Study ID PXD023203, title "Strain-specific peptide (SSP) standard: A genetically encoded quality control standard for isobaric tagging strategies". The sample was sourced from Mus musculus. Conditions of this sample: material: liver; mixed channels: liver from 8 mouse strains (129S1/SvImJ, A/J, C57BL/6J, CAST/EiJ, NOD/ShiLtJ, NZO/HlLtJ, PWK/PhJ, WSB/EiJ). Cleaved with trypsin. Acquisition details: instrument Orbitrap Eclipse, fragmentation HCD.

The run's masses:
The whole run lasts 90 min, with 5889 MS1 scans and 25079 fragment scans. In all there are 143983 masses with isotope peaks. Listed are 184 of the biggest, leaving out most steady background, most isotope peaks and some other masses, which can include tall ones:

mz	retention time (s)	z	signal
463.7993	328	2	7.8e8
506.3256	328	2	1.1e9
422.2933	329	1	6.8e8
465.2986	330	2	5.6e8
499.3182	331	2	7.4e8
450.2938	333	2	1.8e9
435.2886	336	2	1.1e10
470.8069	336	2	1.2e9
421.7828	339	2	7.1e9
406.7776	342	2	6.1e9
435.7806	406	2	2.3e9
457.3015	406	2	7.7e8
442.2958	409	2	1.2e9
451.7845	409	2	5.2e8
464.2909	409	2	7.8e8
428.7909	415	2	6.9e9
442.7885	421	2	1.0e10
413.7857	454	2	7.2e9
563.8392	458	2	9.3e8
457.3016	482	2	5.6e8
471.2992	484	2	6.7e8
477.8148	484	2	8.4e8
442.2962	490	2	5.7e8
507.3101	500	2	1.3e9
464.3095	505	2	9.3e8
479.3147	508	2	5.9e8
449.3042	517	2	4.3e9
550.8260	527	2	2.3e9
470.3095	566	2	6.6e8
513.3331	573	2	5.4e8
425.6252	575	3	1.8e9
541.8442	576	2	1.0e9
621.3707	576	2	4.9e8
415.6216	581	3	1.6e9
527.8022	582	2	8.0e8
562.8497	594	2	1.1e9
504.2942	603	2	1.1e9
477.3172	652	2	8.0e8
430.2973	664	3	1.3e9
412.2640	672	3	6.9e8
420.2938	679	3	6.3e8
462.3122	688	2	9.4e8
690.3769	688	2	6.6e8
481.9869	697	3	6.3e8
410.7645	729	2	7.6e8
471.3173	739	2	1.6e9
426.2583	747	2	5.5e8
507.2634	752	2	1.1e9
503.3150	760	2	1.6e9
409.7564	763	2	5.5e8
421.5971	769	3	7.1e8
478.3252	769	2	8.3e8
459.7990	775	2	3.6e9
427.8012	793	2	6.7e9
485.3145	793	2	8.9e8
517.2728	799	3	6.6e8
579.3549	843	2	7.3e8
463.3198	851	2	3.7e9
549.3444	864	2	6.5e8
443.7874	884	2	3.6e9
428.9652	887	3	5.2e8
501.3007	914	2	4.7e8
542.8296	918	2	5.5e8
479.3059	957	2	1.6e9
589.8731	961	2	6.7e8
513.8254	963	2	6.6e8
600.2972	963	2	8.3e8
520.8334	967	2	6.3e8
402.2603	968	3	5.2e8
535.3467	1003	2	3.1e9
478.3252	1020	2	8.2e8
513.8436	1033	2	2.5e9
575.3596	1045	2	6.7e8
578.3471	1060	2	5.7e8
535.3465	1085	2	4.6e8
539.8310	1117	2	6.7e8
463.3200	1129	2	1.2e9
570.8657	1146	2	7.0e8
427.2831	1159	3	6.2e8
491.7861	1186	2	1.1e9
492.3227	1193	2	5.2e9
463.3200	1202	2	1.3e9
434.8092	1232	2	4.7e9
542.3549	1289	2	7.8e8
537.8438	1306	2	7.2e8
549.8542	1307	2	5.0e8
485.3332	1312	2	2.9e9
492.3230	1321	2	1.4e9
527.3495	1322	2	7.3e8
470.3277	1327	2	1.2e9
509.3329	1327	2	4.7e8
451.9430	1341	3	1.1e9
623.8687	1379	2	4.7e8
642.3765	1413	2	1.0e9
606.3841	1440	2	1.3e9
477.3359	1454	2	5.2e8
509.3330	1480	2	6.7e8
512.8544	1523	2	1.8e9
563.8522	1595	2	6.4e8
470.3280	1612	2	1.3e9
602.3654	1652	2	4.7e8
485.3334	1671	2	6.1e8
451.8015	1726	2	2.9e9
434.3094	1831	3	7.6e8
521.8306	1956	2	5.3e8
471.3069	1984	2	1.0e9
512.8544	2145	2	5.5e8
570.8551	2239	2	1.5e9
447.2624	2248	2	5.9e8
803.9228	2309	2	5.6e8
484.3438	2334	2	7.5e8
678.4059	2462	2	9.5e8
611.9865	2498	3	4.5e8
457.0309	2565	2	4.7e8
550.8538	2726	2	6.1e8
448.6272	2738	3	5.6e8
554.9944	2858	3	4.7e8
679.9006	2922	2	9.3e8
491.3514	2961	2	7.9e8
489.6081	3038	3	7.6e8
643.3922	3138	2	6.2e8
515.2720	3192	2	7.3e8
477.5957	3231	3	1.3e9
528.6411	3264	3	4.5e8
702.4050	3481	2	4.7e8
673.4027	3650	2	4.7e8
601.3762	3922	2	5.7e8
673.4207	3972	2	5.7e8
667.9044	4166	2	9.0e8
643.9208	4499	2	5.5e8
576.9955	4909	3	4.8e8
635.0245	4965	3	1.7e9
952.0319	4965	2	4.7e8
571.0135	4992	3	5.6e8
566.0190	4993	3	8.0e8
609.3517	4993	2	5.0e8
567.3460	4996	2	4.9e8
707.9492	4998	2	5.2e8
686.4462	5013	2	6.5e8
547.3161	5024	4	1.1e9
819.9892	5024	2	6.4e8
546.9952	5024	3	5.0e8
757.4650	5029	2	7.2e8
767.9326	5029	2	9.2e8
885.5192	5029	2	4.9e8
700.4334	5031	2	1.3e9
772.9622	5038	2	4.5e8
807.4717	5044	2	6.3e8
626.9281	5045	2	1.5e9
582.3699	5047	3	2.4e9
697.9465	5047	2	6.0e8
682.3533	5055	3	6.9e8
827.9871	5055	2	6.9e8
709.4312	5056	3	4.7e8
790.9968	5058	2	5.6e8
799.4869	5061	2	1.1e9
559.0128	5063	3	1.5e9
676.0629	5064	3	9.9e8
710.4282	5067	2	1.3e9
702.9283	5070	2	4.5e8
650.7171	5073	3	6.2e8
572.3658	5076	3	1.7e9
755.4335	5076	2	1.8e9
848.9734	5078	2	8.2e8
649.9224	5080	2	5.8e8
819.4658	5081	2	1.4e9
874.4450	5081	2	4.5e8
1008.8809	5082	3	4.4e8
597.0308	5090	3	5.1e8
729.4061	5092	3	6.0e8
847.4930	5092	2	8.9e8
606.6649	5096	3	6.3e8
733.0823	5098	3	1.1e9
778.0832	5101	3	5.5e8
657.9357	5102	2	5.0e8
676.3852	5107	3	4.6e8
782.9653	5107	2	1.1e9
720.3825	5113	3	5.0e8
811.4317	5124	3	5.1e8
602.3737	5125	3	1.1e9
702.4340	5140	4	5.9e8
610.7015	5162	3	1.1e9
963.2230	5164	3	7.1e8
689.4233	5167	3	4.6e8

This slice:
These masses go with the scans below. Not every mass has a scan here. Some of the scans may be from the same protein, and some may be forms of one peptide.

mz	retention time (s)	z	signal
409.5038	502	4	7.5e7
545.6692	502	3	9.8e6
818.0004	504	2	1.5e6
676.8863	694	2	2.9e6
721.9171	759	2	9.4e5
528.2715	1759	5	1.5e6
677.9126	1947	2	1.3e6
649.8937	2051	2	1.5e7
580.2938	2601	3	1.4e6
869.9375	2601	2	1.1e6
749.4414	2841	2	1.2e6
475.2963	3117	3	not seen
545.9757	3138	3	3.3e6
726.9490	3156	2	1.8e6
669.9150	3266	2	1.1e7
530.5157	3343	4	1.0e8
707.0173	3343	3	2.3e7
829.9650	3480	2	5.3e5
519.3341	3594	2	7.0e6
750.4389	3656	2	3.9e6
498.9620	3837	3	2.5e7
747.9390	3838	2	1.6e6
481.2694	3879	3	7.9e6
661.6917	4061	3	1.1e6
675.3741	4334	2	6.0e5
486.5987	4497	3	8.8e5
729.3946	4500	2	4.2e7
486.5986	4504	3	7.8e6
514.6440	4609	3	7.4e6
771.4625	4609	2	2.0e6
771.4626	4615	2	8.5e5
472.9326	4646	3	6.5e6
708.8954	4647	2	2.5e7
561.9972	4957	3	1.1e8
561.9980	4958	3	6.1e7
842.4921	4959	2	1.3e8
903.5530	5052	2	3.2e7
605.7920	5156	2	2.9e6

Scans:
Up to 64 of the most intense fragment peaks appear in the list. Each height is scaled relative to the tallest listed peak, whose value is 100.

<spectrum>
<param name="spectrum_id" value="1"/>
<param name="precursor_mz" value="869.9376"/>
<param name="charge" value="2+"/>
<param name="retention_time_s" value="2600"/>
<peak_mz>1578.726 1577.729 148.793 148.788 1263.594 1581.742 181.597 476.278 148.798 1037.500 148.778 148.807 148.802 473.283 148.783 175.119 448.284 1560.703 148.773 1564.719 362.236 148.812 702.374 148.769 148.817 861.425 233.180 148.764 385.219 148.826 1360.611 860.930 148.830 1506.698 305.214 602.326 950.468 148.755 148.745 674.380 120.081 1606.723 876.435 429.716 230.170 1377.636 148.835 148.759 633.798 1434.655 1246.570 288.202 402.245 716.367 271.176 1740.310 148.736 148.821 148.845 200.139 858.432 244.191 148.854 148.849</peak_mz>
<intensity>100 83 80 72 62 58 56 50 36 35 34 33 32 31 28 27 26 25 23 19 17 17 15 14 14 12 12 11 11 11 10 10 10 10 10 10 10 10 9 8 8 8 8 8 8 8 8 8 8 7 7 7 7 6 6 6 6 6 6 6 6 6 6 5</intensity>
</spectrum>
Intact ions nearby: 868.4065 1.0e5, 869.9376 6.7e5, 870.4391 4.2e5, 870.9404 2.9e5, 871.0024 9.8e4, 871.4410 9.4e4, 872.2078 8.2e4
Peptide candidates:
1. [+304.2071]-GNPESSFNEANLR | 99%
Source protein: Cytochrome P450, family 2, subfamily d, polypeptide 40 (Cyp2d40, Q6P8N9)
Assigned peaks: 175.119 y1 | 288.202 y2 | 402.245 y3 | 473.283 y4 | 602.326 y5 | 716.367 y6 | 950.468 y8 | 1037.500 y9 | 1263.594 y11 | 1377.636 y12 | 362.236 b1 | 476.278 b2 | 702.374 b4 | 876.435 b6 | 271.176 y2-NH3 | 385.219 y3-NH3 | 1246.570 y11-NH3 | 1360.611 y12-NH3 | 858.432 b6-H2O | 1434.655 b11-NH3 | 448.284 a2 | 674.380 a4 | 860.930 parent-H2O(2+) | 861.425 parent-NH3(2+) | 120.081 Imm-F | 305.214 cleaved tag

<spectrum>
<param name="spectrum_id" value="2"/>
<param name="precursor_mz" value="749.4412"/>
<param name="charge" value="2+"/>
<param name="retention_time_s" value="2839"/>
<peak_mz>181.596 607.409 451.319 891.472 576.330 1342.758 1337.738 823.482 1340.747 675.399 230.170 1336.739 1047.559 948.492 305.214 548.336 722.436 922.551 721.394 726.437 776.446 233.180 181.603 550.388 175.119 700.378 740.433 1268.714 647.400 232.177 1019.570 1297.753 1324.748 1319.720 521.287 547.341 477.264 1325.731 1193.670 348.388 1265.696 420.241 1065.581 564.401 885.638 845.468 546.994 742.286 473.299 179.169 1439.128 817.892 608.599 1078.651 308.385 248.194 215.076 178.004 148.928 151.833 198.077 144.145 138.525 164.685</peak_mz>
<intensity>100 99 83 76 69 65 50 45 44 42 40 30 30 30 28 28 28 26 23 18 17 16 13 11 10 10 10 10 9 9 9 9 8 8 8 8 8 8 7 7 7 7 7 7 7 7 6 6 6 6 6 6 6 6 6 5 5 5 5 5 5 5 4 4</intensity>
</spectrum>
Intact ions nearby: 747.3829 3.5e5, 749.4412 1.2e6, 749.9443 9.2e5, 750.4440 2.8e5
Peptide candidates:
1. [+304.2071]-S[+27.9949]GVVTDGVK[+304.2071] | 90%
Source protein: Electron transfer flavoprotein subunit beta (Etfb, Q9DCW4)
Assigned peaks: 451.319 y1 | 550.388 y2 | 607.409 y3 | 722.436 y4 | 823.482 y5 | 922.551 y6 | 1078.651 y8 | 420.241 b1 | 477.264 b2 | 576.330 b3 | 675.399 b4 | 776.446 b5 | 891.472 b6 | 948.492 b7 | 1047.559 b8 | 548.336 a3 | 647.400 a4 | 1019.570 a8 | 740.433 parent-H2O(2+) | 305.214 cleaved tag

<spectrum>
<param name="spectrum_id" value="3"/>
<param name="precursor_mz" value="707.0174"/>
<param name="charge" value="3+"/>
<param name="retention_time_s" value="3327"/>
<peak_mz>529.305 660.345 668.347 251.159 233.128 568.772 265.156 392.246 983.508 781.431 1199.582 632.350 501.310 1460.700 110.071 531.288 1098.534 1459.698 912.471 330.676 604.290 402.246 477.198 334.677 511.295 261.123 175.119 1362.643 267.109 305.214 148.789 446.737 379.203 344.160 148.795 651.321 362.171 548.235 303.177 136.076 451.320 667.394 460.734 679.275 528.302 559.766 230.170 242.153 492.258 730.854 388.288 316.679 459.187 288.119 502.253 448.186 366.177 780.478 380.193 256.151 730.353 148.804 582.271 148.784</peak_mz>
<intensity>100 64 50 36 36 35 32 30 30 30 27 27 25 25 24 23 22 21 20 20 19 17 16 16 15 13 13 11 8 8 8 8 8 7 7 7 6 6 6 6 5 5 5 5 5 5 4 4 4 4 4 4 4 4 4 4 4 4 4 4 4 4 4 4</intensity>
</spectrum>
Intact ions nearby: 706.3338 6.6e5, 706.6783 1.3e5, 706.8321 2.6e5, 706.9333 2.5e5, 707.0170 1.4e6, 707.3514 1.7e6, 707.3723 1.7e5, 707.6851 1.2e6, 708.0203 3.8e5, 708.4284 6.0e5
Peptide candidates:
1. [+304.2071]-SHMPYTDAMIHEVQR | 99%
Source protein: Cytochrome P450 2C29 (Cyp2c29, Q64458) (or a close relative)
Assigned peaks: 175.119 y1 | 303.177 y2 | 402.246 y3 | 531.288 y4 | 668.347 y5 | 334.677 y5(2+) | 781.431 y6 | 912.471 y7 | 983.508 y8 | 492.258 y8(2+) | 1098.534 y9 | 1199.582 y10 | 1362.643 y11 | 1459.698 y12 | 730.353 y12(2+) | 392.246 b1 | 529.305 b2 | 265.156 b2(2+) | 660.345 b3 | 330.676 b3(2+) | 379.203 b4(2+) | 460.734 b5(2+) | 568.772 b7(2+) | 604.290 b8(2+) | 651.321 y5-NH3 | 511.295 b2-H2O | 256.151 b2-H2O(2+) | 502.253 b6-H2O(2+) | 559.766 b7-H2O(2+) | 501.310 a2 | 632.350 a3 | 233.128 internal PY-CO | 261.123 internal PY | 267.109 internal HE | 288.119 internal TDA | 344.160 internal PYT-H2O | 362.171 internal PYT | 366.177 internal HEV | 380.193 internal IHE | 477.198 internal PYTD | 548.235 internal PYTDA | 679.275 internal PYTDAM | 110.071 Imm-H | 136.076 Imm-Y | 305.214 cleaved tag | 730.854 y12(2+) M+1 | 1460.700 y12 M+1

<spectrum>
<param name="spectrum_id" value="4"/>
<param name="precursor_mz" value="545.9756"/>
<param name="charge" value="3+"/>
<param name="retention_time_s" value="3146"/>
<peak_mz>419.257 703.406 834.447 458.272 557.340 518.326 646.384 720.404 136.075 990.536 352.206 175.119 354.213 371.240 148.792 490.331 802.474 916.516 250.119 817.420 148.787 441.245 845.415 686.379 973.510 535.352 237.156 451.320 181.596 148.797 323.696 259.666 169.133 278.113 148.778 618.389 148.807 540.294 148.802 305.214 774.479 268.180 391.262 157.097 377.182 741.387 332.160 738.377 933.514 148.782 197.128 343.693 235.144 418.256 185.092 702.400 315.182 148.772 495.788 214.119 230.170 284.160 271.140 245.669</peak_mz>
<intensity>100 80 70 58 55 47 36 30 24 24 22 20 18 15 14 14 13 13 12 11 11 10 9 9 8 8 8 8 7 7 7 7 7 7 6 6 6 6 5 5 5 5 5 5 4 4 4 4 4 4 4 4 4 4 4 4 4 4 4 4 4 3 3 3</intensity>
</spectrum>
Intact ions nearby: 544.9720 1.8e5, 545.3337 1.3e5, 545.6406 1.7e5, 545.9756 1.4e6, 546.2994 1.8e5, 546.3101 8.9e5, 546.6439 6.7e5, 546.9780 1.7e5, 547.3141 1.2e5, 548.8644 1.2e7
Peptide candidates:
1. [+304.2071]-NVQGVNYVSPVR | 99%
Source protein: Dipeptidyl peptidase 1 (Ctsc, P97821)
Assigned peaks: 175.119 y1 | 371.240 y3 | 458.272 y4 | 557.340 y5 | 720.404 y6 | 834.447 y7 | 933.514 y8 | 990.536 y9 | 419.257 b1 | 518.326 b2 | 646.384 b3 | 703.406 b4 | 802.474 b5 | 916.516 b6 | 354.213 y3-NH3 | 441.245 y4-NH3 | 702.400 y6-H2O | 817.420 y7-NH3 | 973.510 y9-NH3 | 686.379 b4-NH3 | 391.262 a1 | 490.331 a2 | 618.389 a3 | 774.479 a5 | 157.097 internal GV | 169.133 internal PV-CO | 185.092 internal SP | 197.128 internal PV | 214.119 internal VN | 250.119 internal NY-CO | 271.140 internal GVN | 278.113 internal NY | 284.160 internal VSP | 377.182 internal VNY | 136.075 Imm-Y | 305.214 cleaved tag

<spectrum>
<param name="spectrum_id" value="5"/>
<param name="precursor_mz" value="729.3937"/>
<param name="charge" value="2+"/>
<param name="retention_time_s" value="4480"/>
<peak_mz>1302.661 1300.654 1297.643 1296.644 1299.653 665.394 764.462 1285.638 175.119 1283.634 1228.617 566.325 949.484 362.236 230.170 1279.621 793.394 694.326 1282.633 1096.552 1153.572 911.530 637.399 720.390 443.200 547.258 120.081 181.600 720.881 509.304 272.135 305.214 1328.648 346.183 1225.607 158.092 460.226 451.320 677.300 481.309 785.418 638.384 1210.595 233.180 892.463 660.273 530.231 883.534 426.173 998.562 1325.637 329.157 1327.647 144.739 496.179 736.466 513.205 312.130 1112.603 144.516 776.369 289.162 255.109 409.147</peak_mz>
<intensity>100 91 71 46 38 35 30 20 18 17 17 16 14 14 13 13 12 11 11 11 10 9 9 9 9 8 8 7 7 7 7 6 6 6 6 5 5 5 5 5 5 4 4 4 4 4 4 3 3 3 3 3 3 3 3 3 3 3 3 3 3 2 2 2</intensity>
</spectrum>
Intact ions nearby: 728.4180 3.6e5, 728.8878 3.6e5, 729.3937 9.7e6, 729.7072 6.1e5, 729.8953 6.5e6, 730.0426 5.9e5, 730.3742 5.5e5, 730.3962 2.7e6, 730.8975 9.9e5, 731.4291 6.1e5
Peptide candidates:
1. [+304.2071]-GFGVVFSNGNR | 99%
Source protein: Cytochrome P450 2C29 (Cyp2c29, Q64458)
Assigned peaks: 175.119 y1 | 289.162 y2 | 346.183 y3 | 460.226 y4 | 547.258 y5 | 694.326 y6 | 793.394 y7 | 892.463 y8 | 949.484 y9 | 1096.552 y10 | 362.236 b1 | 509.304 b2 | 566.325 b3 | 665.394 b4 | 764.462 b5 | 911.530 b6 | 998.562 b7 | 1112.603 b8 | 158.092 y1-NH3 | 272.135 y2-NH3 | 329.157 y3-NH3 | 443.200 y4-NH3 | 530.231 y5-NH3 | 677.300 y6-NH3 | 776.369 y7-NH3 | 481.309 a2 | 637.399 a4 | 736.466 a5 | 883.534 a6 | 720.390 parent-H2O(2+) | 720.881 parent-NH3(2+) | 120.081 Imm-F | 305.214 cleaved tag

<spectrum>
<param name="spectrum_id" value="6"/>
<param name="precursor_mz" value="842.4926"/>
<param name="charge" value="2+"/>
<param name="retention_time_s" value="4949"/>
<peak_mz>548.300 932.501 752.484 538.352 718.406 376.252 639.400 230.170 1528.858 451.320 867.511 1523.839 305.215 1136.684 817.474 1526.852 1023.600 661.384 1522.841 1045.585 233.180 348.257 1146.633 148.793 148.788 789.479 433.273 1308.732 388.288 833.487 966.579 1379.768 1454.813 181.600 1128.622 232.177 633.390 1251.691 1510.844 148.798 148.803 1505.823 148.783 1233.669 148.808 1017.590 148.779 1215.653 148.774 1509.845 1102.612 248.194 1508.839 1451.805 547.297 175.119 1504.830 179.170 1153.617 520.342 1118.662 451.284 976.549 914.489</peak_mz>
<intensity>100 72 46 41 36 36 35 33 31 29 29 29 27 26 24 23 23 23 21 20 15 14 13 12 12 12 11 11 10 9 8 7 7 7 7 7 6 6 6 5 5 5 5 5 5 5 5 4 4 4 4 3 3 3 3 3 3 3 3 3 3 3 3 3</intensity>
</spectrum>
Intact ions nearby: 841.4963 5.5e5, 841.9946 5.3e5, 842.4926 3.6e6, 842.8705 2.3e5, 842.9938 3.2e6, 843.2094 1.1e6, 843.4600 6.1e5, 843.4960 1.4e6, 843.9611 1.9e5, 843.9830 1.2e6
Peptide candidates:
1. [+304.2071]-AGDLGVDLTSK[+304.2071] | 99%
Source protein: Electron transfer flavoprotein subunit beta (Etfb, Q9DCW4)
Assigned peaks: 451.320 y1 | 538.352 y2 | 639.400 y3 | 752.484 y4 | 867.511 y5 | 966.579 y6 | 1023.600 y7 | 1136.684 y8 | 1308.732 y10 | 376.252 b1 | 433.273 b2 | 548.300 b3 | 661.384 b4 | 718.406 b5 | 817.474 b6 | 932.501 b7 | 1045.585 b8 | 1146.633 b9 | 1233.669 b10 | 520.342 y2-H2O | 914.489 b7-H2O | 1128.622 b9-H2O | 1215.653 b10-H2O | 348.257 a1 | 633.390 a4 | 789.479 a6 | 1017.590 a8 | 833.487 parent-H2O(2+) | 305.215 cleaved tag

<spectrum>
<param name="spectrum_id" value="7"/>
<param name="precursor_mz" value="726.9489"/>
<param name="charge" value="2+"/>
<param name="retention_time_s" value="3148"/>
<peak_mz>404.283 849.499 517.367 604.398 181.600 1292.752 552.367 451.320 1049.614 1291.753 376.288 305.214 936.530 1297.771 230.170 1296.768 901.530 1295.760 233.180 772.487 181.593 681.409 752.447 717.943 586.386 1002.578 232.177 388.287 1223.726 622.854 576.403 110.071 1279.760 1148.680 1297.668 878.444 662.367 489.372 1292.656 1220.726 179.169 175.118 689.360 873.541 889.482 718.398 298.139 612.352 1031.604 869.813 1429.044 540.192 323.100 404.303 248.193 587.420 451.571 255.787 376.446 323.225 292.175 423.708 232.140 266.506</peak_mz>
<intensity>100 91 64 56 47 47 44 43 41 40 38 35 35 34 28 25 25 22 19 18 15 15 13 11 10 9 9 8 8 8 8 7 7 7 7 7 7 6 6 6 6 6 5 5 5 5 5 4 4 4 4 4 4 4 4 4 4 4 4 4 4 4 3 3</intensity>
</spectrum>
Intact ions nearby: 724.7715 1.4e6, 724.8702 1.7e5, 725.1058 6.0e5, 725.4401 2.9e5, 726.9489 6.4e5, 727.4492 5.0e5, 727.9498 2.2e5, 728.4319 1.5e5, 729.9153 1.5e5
Peptide candidates:
1. [+304.2071]-VLSPAETK[+304.2071] | 99%
Source protein: Sarcosine dehydrogenase, mitochondrial (Sardh, Q99LB7)
Assigned peaks: 451.320 y1 | 552.367 y2 | 681.409 y3 | 752.447 y4 | 849.499 y5 | 936.530 y6 | 1049.614 y7 | 404.283 b1 | 517.367 b2 | 604.398 b3 | 772.487 b5 | 901.530 b6 | 1002.578 b7 | 1031.604 y7-H2O | 586.386 b3-H2O | 376.288 a1 | 489.372 a2 | 576.403 a3 | 873.541 a6 | 717.943 parent-H2O(2+) | 298.139 internal PAE | 305.214 cleaved tag

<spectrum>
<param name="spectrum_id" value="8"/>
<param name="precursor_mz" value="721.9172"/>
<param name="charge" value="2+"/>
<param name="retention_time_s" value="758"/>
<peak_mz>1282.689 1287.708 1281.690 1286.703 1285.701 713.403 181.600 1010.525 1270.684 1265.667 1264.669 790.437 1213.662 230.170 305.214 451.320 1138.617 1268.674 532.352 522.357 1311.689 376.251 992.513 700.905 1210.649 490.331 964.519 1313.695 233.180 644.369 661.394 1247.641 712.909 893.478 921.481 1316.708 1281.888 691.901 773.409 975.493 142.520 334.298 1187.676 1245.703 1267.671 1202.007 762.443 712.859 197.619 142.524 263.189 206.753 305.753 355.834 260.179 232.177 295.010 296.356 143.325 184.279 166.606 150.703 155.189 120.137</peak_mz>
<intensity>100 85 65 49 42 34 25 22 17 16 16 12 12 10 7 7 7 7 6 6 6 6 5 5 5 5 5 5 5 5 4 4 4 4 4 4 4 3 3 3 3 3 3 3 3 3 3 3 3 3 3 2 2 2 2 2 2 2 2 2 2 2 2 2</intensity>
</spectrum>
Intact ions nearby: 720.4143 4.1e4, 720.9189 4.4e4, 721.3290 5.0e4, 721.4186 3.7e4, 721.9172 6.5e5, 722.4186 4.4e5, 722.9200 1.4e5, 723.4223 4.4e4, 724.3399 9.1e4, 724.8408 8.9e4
Peptide candidates:
1. [+304.2071]-AREEMAK[+304.2071] | 99%
Source protein: Flavin-containing monooxygenase 5 (Fmo5, P97872)
Assigned peaks: 451.320 y1 | 522.357 y2 | 376.251 b1 | 532.352 b2 | 661.394 b3 | 790.437 b4 | 921.481 b5 | 992.513 b6 | 893.478 y5-H2O | 644.369 b3-NH3 | 773.409 b4-NH3 | 975.493 b6-NH3 | 762.443 a4 | 964.519 a6 | 712.909 parent-H2O(2+) | 713.403 parent-NH3(2+) | 305.214 cleaved tag

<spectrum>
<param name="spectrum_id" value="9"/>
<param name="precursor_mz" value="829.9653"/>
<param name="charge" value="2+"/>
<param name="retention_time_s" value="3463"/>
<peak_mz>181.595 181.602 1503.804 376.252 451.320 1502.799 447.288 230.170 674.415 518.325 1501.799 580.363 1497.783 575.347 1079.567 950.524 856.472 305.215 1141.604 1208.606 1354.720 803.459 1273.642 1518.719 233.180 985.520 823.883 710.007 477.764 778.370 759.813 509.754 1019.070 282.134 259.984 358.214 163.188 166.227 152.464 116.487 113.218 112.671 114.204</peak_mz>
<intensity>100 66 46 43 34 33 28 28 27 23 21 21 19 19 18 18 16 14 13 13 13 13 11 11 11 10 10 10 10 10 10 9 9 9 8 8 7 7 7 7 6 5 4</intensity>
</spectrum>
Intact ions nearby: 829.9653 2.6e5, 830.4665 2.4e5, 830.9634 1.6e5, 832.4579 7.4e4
Peptide candidates:
1. [+304.2071]-AAAGVEFEEK[+304.2071] | 99%
Source protein: Glutathione S-transferase A3 (Gsta3, P30115) (or a close relative)
Assigned peaks: 451.320 y1 | 580.363 y2 | 856.472 y4 | 985.520 y5 | 1141.604 y7 | 376.252 b1 | 447.288 b2 | 518.325 b3 | 575.347 b4 | 674.415 b5 | 803.459 b6 | 950.524 b7 | 1079.567 b8 | 1208.606 b9 | 305.215 cleaved tag

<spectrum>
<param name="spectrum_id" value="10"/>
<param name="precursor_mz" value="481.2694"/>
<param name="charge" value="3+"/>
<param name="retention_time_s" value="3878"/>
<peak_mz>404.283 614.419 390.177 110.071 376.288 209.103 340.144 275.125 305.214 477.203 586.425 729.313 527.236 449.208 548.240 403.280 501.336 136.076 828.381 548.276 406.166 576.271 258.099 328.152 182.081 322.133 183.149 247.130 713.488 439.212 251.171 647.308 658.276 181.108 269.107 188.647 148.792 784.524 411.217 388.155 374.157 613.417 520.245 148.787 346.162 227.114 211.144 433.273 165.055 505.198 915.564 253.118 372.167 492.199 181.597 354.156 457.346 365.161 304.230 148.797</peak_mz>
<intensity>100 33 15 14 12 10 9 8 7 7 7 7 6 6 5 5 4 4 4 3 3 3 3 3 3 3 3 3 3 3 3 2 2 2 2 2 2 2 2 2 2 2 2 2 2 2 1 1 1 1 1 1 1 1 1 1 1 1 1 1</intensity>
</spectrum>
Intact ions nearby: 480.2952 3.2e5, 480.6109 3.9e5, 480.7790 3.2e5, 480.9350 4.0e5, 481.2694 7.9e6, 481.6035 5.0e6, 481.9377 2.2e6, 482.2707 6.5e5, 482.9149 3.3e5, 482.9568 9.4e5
Peptide candidates:
1. [+304.2071]-VPLVAMHHAY | 99%
Source protein: Sarcosine dehydrogenase, mitochondrial (Sardh, Q99LB7)
Assigned peaks: 182.081 y1 | 253.118 y2 | 390.177 y3 | 527.236 y4 | 658.276 y5 | 729.313 y6 | 365.161 y6(2+) | 828.381 y7 | 404.283 b1 | 501.336 b2 | 614.419 b3 | 713.488 b4 | 784.524 b5 | 915.564 b6 | 372.167 y3-H2O | 376.288 a1 | 586.425 a3 | 181.108 internal HA-CO | 183.149 internal PL-CO | 209.103 internal HA | 211.144 internal PL | 247.130 internal HH-CO | 269.107 internal MH | 275.125 internal HH | 340.144 internal AMH | 346.162 internal HHA | 406.166 internal MHH | 439.212 internal VAMH | 477.203 internal AMHH | 110.071 Imm-H | 136.076 Imm-Y | 305.214 cleaved tag

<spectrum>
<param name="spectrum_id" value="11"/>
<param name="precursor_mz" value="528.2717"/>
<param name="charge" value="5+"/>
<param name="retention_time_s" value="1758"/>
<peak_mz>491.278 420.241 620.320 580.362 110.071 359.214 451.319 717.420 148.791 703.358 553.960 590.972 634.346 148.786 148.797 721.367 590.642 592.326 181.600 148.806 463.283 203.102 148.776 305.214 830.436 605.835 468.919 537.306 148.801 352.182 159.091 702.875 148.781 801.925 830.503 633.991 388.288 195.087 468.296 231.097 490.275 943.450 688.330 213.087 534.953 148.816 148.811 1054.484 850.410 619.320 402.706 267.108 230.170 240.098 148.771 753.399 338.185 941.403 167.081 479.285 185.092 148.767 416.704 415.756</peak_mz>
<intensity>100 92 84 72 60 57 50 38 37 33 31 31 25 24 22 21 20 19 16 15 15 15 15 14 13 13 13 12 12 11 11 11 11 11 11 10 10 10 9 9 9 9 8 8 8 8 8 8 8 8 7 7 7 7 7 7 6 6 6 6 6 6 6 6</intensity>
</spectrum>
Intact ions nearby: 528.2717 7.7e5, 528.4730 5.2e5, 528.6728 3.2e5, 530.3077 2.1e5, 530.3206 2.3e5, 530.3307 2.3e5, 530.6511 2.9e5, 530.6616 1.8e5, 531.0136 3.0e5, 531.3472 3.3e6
Peptide candidates:
1. [+304.2071]-DAETEQGPTHGHGWLHEK[+304.2071] | 99%
Source protein: Kininogen-1 (Kng1, O08677)
Assigned peaks: 451.319 y1 | 580.362 y2 | 717.420 y3 | 359.214 y3(2+) | 830.503 y4 | 415.756 y4(2+) | 537.306 y6(2+) | 605.835 y7(2+) | 634.346 y8(2+) | 702.875 y9(2+) | 468.919 y9(3+) | 753.399 y10(2+) | 801.925 y11(2+) | 534.953 y11(3+) | 830.436 y12(2+) | 553.960 y12(3+) | 420.241 b1 | 491.278 b2 | 620.320 b3 | 721.367 b4 | 850.410 b5 | 703.358 b4-H2O | 463.283 a2 | 592.326 a3 | 195.087 internal HG | 203.102 internal ET-CO | 213.087 internal ET-H2O | 231.097 internal ET | 267.108 internal HE | 110.071 Imm-H | 159.091 Imm-W | 305.214 cleaved tag

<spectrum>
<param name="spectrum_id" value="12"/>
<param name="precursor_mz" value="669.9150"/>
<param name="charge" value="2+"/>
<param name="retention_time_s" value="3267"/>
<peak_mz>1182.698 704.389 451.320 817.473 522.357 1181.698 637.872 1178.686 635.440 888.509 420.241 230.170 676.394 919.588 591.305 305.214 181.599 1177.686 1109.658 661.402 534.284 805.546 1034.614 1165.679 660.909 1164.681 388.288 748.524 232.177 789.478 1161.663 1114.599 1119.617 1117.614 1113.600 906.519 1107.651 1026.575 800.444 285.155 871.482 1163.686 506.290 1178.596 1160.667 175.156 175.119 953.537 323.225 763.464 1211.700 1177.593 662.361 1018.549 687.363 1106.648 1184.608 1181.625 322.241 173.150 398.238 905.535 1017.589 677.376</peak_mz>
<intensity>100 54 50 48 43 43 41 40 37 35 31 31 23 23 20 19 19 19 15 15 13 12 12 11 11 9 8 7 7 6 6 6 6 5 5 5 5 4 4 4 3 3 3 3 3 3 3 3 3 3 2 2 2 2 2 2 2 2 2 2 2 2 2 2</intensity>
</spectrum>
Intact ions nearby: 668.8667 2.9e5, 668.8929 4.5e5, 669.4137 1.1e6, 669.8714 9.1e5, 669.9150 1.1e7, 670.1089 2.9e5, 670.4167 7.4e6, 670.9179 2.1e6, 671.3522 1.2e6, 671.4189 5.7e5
Peptide candidates:
1. [+304.2071]-DNGLLAK[+304.2071] | 90%
Assigned peaks: 451.320 y1 | 522.357 y2 | 635.440 y3 | 748.524 y4 | 805.546 y5 | 919.588 y6 | 420.241 b1 | 534.284 b2 | 591.305 b3 | 704.389 b4 | 817.473 b5 | 888.509 b6 | 687.363 b4-NH3 | 800.444 b5-NH3 | 871.482 b6-NH3 | 506.290 a2 | 676.394 a4 | 789.478 a5 | 660.909 parent-H2O(2+) | 661.402 parent-NH3(2+) | 285.155 internal NGL | 398.238 internal NGLL | 305.214 cleaved tag

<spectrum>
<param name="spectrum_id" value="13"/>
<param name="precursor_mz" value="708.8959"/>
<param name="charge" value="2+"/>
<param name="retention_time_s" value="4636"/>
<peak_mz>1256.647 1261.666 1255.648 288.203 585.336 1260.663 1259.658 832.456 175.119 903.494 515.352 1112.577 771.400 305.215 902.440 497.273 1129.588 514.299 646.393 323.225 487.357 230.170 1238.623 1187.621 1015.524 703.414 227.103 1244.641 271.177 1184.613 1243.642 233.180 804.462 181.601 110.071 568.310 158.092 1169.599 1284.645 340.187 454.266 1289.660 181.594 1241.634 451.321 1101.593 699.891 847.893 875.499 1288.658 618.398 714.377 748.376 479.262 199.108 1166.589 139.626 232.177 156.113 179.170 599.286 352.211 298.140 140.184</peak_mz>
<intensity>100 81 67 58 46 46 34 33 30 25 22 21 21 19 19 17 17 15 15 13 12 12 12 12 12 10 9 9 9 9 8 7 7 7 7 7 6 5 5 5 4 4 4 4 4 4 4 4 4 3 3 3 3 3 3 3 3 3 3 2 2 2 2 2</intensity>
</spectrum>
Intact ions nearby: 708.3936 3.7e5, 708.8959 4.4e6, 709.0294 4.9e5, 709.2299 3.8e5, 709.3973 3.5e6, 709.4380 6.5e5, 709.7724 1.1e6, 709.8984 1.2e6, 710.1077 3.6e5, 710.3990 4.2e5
Peptide candidates:
1. [+304.2071]-PLMGEAPELR | 99%
Source protein: Sarcosine dehydrogenase, mitochondrial (Sardh, Q99LB7)
Assigned peaks: 175.119 y1 | 288.203 y2 | 514.299 y4 | 585.336 y5 | 714.377 y6 | 771.400 y7 | 902.440 y8 | 1015.524 y9 | 515.352 b2 | 646.393 b3 | 703.414 b4 | 832.456 b5 | 903.494 b6 | 1129.588 b8 | 158.092 y1-NH3 | 271.177 y2-NH3 | 497.273 y4-NH3 | 568.310 y5-NH3 | 487.357 a2 | 618.398 a3 | 804.462 a5 | 875.499 a6 | 1101.593 a8 | 699.891 parent-H2O(2+) | 199.108 internal PE-CO | 227.103 internal PE | 298.140 internal EAP | 340.187 internal PEL | 305.215 cleaved tag

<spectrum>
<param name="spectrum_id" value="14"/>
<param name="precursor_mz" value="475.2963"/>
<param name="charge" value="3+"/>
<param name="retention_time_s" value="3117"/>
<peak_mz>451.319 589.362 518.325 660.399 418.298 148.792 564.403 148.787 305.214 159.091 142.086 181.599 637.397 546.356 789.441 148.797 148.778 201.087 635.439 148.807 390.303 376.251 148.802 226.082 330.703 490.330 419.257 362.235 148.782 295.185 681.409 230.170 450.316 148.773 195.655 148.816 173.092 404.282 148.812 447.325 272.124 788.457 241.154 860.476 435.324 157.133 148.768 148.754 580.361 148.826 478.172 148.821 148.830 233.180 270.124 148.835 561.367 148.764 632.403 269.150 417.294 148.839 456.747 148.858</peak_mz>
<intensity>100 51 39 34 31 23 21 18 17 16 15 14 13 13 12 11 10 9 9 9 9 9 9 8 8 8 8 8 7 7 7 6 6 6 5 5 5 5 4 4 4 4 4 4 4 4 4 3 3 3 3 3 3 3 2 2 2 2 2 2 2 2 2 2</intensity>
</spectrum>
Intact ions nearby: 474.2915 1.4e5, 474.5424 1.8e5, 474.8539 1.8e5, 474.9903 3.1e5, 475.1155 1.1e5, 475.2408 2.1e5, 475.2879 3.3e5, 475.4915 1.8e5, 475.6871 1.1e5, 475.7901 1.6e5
Peptide candidates:
1. [+304.2071]-GGVAAEALK[+304.2071] | 99%
Source protein: Large ribosomal subunit protein mL54 (Mrpl54, Q9CPW3)
Assigned peaks: 451.319 y1 | 564.403 y2 | 635.439 y3 | 362.235 b1 | 419.257 b2 | 518.325 b3 | 589.362 b4 | 660.399 b5 | 789.441 b6 | 860.476 b7 | 490.330 a3 | 561.367 a4 | 632.403 a5 | 173.092 internal AE-CO | 201.087 internal AE | 272.124 internal AAE | 305.214 cleaved tag

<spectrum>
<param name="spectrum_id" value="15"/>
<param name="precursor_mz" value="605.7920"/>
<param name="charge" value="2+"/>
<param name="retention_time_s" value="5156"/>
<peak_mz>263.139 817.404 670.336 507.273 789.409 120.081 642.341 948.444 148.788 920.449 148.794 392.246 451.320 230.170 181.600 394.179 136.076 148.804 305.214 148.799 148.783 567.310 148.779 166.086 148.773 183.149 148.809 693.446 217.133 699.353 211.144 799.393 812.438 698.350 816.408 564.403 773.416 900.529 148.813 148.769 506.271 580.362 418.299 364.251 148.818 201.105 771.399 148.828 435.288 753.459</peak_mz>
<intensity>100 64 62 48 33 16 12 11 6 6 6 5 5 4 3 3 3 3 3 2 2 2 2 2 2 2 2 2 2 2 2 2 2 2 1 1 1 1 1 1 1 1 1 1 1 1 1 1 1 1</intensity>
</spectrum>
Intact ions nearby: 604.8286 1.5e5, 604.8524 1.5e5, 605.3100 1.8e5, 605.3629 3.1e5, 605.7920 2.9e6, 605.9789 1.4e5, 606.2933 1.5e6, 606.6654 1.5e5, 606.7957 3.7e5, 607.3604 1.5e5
Peptide candidates:
1. [+304.2071]-SDYFMPF | 99%
Source protein: Cytochrome P450 2C29 (Cyp2c29, Q64458) (or a close relative)
Assigned peaks: 166.086 y1 | 263.139 y2 | 394.179 y3 | 392.246 b1 | 507.273 b2 | 670.336 b3 | 817.404 b4 | 948.444 b5 | 799.393 b4-H2O | 364.251 a1 | 642.341 a3 | 789.409 a4 | 920.449 a5 | 120.081 Imm-F | 136.076 Imm-Y | 305.214 cleaved tag

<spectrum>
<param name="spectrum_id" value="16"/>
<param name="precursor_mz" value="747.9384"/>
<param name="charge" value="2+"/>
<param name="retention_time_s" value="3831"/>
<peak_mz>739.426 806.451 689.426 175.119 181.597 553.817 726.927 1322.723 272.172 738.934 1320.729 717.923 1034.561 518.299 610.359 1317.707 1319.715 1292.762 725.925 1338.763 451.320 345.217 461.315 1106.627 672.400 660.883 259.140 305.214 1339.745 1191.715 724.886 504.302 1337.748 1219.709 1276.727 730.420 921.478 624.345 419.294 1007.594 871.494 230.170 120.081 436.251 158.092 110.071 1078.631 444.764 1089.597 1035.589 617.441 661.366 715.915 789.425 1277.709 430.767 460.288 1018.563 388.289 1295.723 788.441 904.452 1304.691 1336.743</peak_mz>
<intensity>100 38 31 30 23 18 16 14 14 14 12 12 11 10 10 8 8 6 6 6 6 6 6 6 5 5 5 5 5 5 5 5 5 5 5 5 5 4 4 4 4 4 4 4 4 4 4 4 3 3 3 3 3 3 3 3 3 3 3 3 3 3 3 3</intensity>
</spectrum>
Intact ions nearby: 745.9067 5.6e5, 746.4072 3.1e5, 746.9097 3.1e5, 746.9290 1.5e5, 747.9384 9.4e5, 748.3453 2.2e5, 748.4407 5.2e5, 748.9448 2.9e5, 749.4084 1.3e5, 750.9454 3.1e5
Peptide candidates:
1. [+304.2071]-RIDQAFALTR | 99%
Source protein: Cysteine sulfinic acid decarboxylase (Csad, Q9DBE0)
Assigned peaks: 175.119 y1 | 460.288 y4 | 806.451 y7 | 921.478 y8 | 1034.561 y9 | 461.315 b1 | 689.426 b3 | 444.764 b5(2+) | 1035.589 b6 | 518.299 b6(2+) | 1106.627 b7 | 553.817 b7(2+) | 1219.709 b8 | 610.359 b8(2+) | 660.883 b9(2+) | 158.092 y1-NH3 | 259.140 y2-NH3 | 661.366 y6-NH3 | 788.441 y7-H2O | 789.425 y7-NH3 | 904.452 y8-NH3 | 672.400 b3-NH3 | 871.494 b5-NH3 | 436.251 b5-NH3(2+) | 1018.563 b6-NH3 | 1089.597 b7-NH3 | 1007.594 a6 | 1078.631 a7 | 1191.715 a8 | 738.934 parent-H2O(2+) | 739.426 parent-NH3(2+) | 120.081 Imm-F | 305.214 cleaved tag

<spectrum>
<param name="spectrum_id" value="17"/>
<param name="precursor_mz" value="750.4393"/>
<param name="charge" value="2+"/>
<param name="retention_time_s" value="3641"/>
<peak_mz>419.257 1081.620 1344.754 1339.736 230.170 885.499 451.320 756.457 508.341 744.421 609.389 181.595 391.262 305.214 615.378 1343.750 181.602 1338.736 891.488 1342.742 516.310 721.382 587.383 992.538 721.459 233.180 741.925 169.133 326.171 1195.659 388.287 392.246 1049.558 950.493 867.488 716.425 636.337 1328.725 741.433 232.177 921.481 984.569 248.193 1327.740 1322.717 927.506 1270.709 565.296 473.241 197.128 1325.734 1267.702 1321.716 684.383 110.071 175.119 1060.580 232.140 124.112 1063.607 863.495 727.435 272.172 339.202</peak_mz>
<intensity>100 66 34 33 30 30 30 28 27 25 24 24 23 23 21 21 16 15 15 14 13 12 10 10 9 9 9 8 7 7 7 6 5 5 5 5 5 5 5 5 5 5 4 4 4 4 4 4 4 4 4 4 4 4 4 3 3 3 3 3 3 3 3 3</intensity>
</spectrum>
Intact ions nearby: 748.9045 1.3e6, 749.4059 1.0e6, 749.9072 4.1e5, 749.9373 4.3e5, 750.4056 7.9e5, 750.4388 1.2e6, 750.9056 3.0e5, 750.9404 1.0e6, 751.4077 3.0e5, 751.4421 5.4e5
Peptide candidates:
1. [+304.2071]-NPVEFTGK[+304.2071] | 99%
Source protein: Flavin-containing monooxygenase 5 (Fmo5, P97872)
Assigned peaks: 451.320 y1 | 508.341 y2 | 609.389 y3 | 756.457 y4 | 885.499 y5 | 984.569 y6 | 1081.620 y7 | 419.257 b1 | 516.310 b2 | 615.378 b3 | 744.421 b4 | 891.488 b5 | 992.538 b6 | 1049.558 b7 | 867.488 y5-H2O | 1063.607 y7-H2O | 391.262 a1 | 587.383 a3 | 716.425 a4 | 863.495 a5 | 741.433 parent-H2O(2+) | 741.925 parent-NH3(2+) | 169.133 internal PV-CO | 197.128 internal PV | 326.171 internal PVE | 473.241 internal PVEF | 305.214 cleaved tag

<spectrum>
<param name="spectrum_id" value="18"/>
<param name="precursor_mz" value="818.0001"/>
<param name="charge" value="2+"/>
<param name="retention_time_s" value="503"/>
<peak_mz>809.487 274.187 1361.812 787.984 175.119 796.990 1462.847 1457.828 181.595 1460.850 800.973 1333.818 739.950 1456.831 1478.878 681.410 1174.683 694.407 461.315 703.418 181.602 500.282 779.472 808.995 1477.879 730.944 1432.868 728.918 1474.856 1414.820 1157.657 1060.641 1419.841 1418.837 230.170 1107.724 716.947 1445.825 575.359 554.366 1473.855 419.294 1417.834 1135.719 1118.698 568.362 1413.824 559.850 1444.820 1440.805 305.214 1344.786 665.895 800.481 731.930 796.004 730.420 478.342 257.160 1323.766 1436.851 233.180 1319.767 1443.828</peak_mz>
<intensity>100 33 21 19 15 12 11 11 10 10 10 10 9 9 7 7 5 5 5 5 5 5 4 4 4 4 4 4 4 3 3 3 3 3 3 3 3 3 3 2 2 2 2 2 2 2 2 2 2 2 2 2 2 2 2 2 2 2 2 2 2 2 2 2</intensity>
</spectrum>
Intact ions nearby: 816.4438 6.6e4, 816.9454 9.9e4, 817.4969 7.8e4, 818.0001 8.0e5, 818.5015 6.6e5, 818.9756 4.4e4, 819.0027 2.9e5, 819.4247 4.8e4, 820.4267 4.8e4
Peptide candidates:
1. [+304.2071]-RNQK[+304.2071]PEVR | 99%
Source protein: Large ribosomal subunit protein eL24 (Rpl24, Q8BP67)
Assigned peaks: 175.119 y1 | 274.187 y2 | 500.282 y4 | 1060.641 y6 | 1174.683 y7 | 461.315 b1 | 575.359 b2 | 703.418 b3 | 1135.719 b4 | 568.362 b4(2+) | 1361.812 b6 | 681.410 b6(2+) | 730.944 b7(2+) | 257.160 y2-NH3 | 1157.657 y7-NH3 | 1118.698 b4-NH3 | 559.850 b4-NH3(2+) | 1344.786 b6-NH3 | 1107.724 a4 | 1333.818 a6 | 808.995 parent-H2O(2+) | 809.487 parent-NH3(2+) | 305.214 cleaved tag

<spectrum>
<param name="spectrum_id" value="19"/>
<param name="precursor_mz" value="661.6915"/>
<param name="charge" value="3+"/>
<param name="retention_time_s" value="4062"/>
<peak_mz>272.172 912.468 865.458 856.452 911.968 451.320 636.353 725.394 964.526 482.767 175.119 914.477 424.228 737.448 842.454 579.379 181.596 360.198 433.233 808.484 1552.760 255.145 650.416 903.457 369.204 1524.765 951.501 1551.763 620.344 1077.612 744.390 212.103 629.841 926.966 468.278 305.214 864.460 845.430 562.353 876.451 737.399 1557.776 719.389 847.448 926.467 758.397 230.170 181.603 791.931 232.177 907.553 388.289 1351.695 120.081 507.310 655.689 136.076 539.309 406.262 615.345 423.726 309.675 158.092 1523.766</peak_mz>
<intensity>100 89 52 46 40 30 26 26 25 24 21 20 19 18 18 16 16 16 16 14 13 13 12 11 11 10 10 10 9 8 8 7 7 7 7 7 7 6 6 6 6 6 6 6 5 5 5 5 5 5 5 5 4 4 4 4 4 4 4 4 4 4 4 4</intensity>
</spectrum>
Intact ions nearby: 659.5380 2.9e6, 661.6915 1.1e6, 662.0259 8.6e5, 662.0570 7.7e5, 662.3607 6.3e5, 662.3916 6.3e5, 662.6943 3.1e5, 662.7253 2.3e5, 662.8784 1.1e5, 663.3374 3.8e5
Peptide candidates:
1. [+304.2071]-YFETAVSRPGLGEPR | 99%
Source protein: H-2 class I histocompatibility antigen, L-D alpha chain (H2-L, P01897)
Assigned peaks: 175.119 y1 | 272.172 y2 | 725.394 y7 | 620.344 y12(2+) | 758.397 y14(2+) | 468.278 b1 | 615.345 b2 | 744.390 b3 | 845.430 b4 | 629.841 b8(2+) | 791.931 b12(2+) | 856.452 b13(2+) | 158.092 y1-NH3 | 255.145 y2-NH3 | 951.501 y9-NH3 | 1351.695 y13-NH3 | 847.448 b13-H2O(2+) | 655.689 parent-H2O(3+) | 120.081 Imm-F | 136.076 Imm-Y | 305.214 cleaved tag

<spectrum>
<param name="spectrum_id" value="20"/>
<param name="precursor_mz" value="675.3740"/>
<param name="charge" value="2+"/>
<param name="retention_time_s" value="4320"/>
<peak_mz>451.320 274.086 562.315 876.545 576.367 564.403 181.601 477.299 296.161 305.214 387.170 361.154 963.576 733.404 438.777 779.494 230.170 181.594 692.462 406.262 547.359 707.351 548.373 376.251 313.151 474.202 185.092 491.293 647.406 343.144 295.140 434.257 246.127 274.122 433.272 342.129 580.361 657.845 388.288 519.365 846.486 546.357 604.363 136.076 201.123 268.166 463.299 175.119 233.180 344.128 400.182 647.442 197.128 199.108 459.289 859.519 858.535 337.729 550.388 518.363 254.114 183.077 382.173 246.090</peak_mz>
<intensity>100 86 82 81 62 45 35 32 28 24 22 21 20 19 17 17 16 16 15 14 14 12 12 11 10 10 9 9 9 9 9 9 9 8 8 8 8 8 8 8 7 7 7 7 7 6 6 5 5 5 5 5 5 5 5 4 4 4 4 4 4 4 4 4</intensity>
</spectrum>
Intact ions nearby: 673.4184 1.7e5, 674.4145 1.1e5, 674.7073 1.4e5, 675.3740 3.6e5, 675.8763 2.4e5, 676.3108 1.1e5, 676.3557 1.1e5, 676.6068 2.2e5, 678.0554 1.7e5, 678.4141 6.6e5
Peptide candidates:
1. [+42.0106]-AC[+57.0215]LSPSQLK[+304.2071] | 99%
Source protein: Phytanoyl-CoA dioxygenase domain-containing protein 1 (Phyhd1, Q9DB26)
Assigned peaks: 451.320 y1 | 564.403 y2 | 692.462 y3 | 779.494 y4 | 876.545 y5 | 438.777 y5(2+) | 963.576 y6 | 274.086 b2 | 387.170 b3 | 474.202 b4 | 858.535 y5-H2O | 859.519 y5-NH3 | 246.090 a2 | 185.092 internal SP | 201.123 internal LS | 246.127 internal C[+57.0215]L-CO | 274.122 internal C[+57.0215]L | 295.140 internal PSQ-H2O | 313.151 internal PSQ | 343.144 internal C[+57.0215]LS-H2O | 361.154 internal C[+57.0215]LS | 400.182 internal SPSQ | 305.214 cleaved tag

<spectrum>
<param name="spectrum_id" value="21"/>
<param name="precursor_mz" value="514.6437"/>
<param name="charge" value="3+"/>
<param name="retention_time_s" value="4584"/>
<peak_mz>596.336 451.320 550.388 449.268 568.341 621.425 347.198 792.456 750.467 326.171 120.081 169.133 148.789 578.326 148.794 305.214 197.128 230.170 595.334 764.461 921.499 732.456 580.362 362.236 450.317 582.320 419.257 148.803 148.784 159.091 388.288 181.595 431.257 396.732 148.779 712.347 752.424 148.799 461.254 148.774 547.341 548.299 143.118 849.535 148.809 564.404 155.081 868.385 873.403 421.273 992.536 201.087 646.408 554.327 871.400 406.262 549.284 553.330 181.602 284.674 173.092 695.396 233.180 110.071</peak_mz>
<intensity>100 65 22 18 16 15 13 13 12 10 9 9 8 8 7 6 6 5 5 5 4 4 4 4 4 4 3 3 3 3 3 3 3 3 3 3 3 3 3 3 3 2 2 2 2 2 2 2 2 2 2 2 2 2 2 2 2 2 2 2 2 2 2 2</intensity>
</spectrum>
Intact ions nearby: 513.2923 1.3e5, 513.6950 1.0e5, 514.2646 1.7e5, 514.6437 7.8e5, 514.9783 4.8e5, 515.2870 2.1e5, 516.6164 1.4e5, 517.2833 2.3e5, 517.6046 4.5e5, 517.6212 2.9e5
Peptide candidates:
1. [+304.2071]-GSFPVEAVK[+304.2071] | 99%
Source protein: Pyruvate kinase PKLR (Pklr, P53657)
Assigned peaks: 451.320 y1 | 550.388 y2 | 621.425 y3 | 750.467 y4 | 849.535 y5 | 362.236 b1 | 449.268 b2 | 596.336 b3 | 792.456 b5 | 921.499 b6 | 992.536 b7 | 732.456 y4-H2O | 431.257 b2-H2O | 578.326 b3-H2O | 421.273 a2 | 568.341 a3 | 764.461 a5 | 169.133 internal PV-CO | 173.092 internal EA-CO | 197.128 internal PV | 201.087 internal EA | 326.171 internal PVE | 120.081 Imm-F | 305.214 cleaved tag

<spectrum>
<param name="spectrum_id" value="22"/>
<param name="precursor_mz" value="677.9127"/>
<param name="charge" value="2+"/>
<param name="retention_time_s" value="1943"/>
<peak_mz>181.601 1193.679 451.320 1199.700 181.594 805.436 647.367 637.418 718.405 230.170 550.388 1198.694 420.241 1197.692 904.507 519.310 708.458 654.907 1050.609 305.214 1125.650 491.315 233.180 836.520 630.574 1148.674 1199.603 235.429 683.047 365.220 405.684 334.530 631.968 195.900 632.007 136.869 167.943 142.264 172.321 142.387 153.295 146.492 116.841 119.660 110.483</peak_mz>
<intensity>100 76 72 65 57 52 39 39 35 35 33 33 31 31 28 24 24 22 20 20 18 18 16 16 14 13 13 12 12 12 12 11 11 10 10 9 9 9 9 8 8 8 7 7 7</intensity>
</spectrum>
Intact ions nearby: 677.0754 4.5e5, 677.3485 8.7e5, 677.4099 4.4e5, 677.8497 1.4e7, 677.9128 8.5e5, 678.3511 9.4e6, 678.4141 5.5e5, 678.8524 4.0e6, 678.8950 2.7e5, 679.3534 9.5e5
Peptide candidates:
1. [+304.2071]-S[+27.9949]VQASVK[+304.2071] | 90%
Source protein: Peroxisomal bifunctional enzyme (Ehhadh, Q9DBM2)
Assigned peaks: 451.320 y1 | 550.388 y2 | 637.418 y3 | 708.458 y4 | 836.520 y5 | 420.241 b1 | 519.310 b2 | 647.367 b3 | 718.405 b4 | 805.436 b5 | 904.507 b6 | 491.315 a2 | 305.214 cleaved tag

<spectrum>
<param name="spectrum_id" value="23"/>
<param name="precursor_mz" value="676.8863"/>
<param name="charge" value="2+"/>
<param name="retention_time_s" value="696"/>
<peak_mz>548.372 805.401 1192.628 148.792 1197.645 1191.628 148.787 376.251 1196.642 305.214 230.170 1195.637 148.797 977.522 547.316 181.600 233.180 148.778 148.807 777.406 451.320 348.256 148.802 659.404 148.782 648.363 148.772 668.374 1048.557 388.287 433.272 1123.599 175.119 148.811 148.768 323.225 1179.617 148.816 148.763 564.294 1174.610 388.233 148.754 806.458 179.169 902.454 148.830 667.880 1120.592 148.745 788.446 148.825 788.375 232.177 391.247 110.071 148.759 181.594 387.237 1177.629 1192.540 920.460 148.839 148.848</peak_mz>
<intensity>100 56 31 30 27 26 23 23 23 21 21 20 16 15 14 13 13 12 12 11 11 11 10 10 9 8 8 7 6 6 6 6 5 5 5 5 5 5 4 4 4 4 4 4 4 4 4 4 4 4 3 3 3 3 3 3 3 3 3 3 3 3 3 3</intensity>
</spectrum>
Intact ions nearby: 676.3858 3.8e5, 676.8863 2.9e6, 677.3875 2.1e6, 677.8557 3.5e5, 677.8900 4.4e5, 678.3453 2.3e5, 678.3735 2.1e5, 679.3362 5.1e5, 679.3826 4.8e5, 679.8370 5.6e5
Peptide candidates:
1. [+304.2071]-AGNEEPK[+304.2071] | 99%
Source protein: Apoptosis inhibitor 5 (Api5, O35841)
Assigned peaks: 451.320 y1 | 548.372 y2 | 806.458 y4 | 977.522 y6 | 376.251 b1 | 433.272 b2 | 547.316 b3 | 805.401 b5 | 902.454 b6 | 659.404 y3-H2O | 788.446 y4-H2O | 788.375 b5-NH3 | 348.256 a1 | 777.406 a5 | 667.880 parent-H2O(2+) | 668.374 parent-NH3(2+) | 305.214 cleaved tag

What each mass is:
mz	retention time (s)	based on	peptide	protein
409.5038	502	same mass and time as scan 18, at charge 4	[+304.2071]-RNQK[+304.2071]PEVR	Rpl24
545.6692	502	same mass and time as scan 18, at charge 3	[+304.2071]-RNQK[+304.2071]PEVR	Rpl24
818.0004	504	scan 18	[+304.2071]-RNQK[+304.2071]PEVR	Rpl24
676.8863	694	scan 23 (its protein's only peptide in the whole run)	[+304.2071]-AGNEEPK[+304.2071]	Api5 (rests on one peptide)
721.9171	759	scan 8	[+304.2071]-AREEMAK[+304.2071]	Fmo5
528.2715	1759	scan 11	[+304.2071]-DAETEQGPTHGHGWLHEK[+304.2071]	Kng1
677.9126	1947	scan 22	[+304.2071]-S[+27.9949]VQASVK[+304.2071]	Ehhadh
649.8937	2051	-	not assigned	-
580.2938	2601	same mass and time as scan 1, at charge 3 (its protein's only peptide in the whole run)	[+304.2071]-GNPESSFNEANLR	Cyp2d40 (rests on one peptide)
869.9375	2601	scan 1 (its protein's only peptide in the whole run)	[+304.2071]-GNPESSFNEANLR	Cyp2d40 (rests on one peptide)
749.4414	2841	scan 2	[+304.2071]-S[+27.9949]GVVTDGVK[+304.2071]	Etfb
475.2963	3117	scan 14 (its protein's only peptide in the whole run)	[+304.2071]-GGVAAEALK[+304.2071]	Mrpl54 (rests on one peptide)
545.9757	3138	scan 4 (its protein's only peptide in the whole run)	[+304.2071]-NVQGVNYVSPVR	Ctsc (rests on one peptide)
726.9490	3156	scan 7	[+304.2071]-VLSPAETK[+304.2071]	Sardh
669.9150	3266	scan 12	[+304.2071]-DNGLLAK[+304.2071]	-
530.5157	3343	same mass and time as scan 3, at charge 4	[+304.2071]-SHMPYTDAMIHEVQR	Cyp2c29 (or a close relative)
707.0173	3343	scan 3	[+304.2071]-SHMPYTDAMIHEVQR	Cyp2c29 (or a close relative)
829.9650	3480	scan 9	[+304.2071]-AAAGVEFEEK[+304.2071]	Gsta3 (or a close relative)
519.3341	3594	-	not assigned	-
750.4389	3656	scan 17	[+304.2071]-NPVEFTGK[+304.2071]	Fmo5
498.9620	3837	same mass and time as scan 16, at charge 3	[+304.2071]-RIDQAFALTR	Csad
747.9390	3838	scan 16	[+304.2071]-RIDQAFALTR	Csad
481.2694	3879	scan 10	[+304.2071]-VPLVAMHHAY	Sardh
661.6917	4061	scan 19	[+304.2071]-YFETAVSRPGLGEPR	H2-L
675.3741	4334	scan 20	[+42.0106]-AC[+57.0215]LSPSQLK[+304.2071]	Phyhd1
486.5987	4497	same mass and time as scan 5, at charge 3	[+304.2071]-GFGVVFSNGNR	Cyp2c29
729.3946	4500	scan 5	[+304.2071]-GFGVVFSNGNR	Cyp2c29
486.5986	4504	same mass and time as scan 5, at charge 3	[+304.2071]-GFGVVFSNGNR	Cyp2c29
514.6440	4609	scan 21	[+304.2071]-GSFPVEAVK[+304.2071]	Pklr
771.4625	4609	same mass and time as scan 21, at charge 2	[+304.2071]-GSFPVEAVK[+304.2071]	Pklr
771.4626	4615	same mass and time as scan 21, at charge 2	[+304.2071]-GSFPVEAVK[+304.2071]	Pklr
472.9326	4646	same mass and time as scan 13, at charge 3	[+304.2071]-PLMGEAPELR	Sardh
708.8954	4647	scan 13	[+304.2071]-PLMGEAPELR	Sardh
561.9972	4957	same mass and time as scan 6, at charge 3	[+304.2071]-AGDLGVDLTSK[+304.2071]	Etfb
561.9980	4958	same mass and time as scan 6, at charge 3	[+304.2071]-AGDLGVDLTSK[+304.2071]	Etfb
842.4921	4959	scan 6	[+304.2071]-AGDLGVDLTSK[+304.2071]	Etfb
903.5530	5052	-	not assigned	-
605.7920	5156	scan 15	[+304.2071]-SDYFMPF	Cyp2c29 (or a close relative)

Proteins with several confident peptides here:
- Scans 2 and 6: 2 peptides of Electron transfer flavoprotein subunit beta (Etfb, Q9DCW4). These scans cover residues 27-35 and 211-221 of its 255 residues.
- Scans 3, 5 and 15: 3 peptides of Cytochrome P450 2C29 (Cyp2c29, Q64458). These scans cover residues 109-119, 343-357 and 422-428 of its 490 residues. 2 of the peptides could also come from a close relative.
- Scans 7, 10 and 13: 3 peptides of Sarcosine dehydrogenase, mitochondrial (Sardh, Q99LB7). These scans cover residues 182-189, 287-296 and 393-402 of its 919 residues.
- Scans 8 and 17: 2 peptides of Flavin-containing monooxygenase 5 (Fmo5, P97872). These scans cover residues 179-186 and 412-418 of its 533 residues.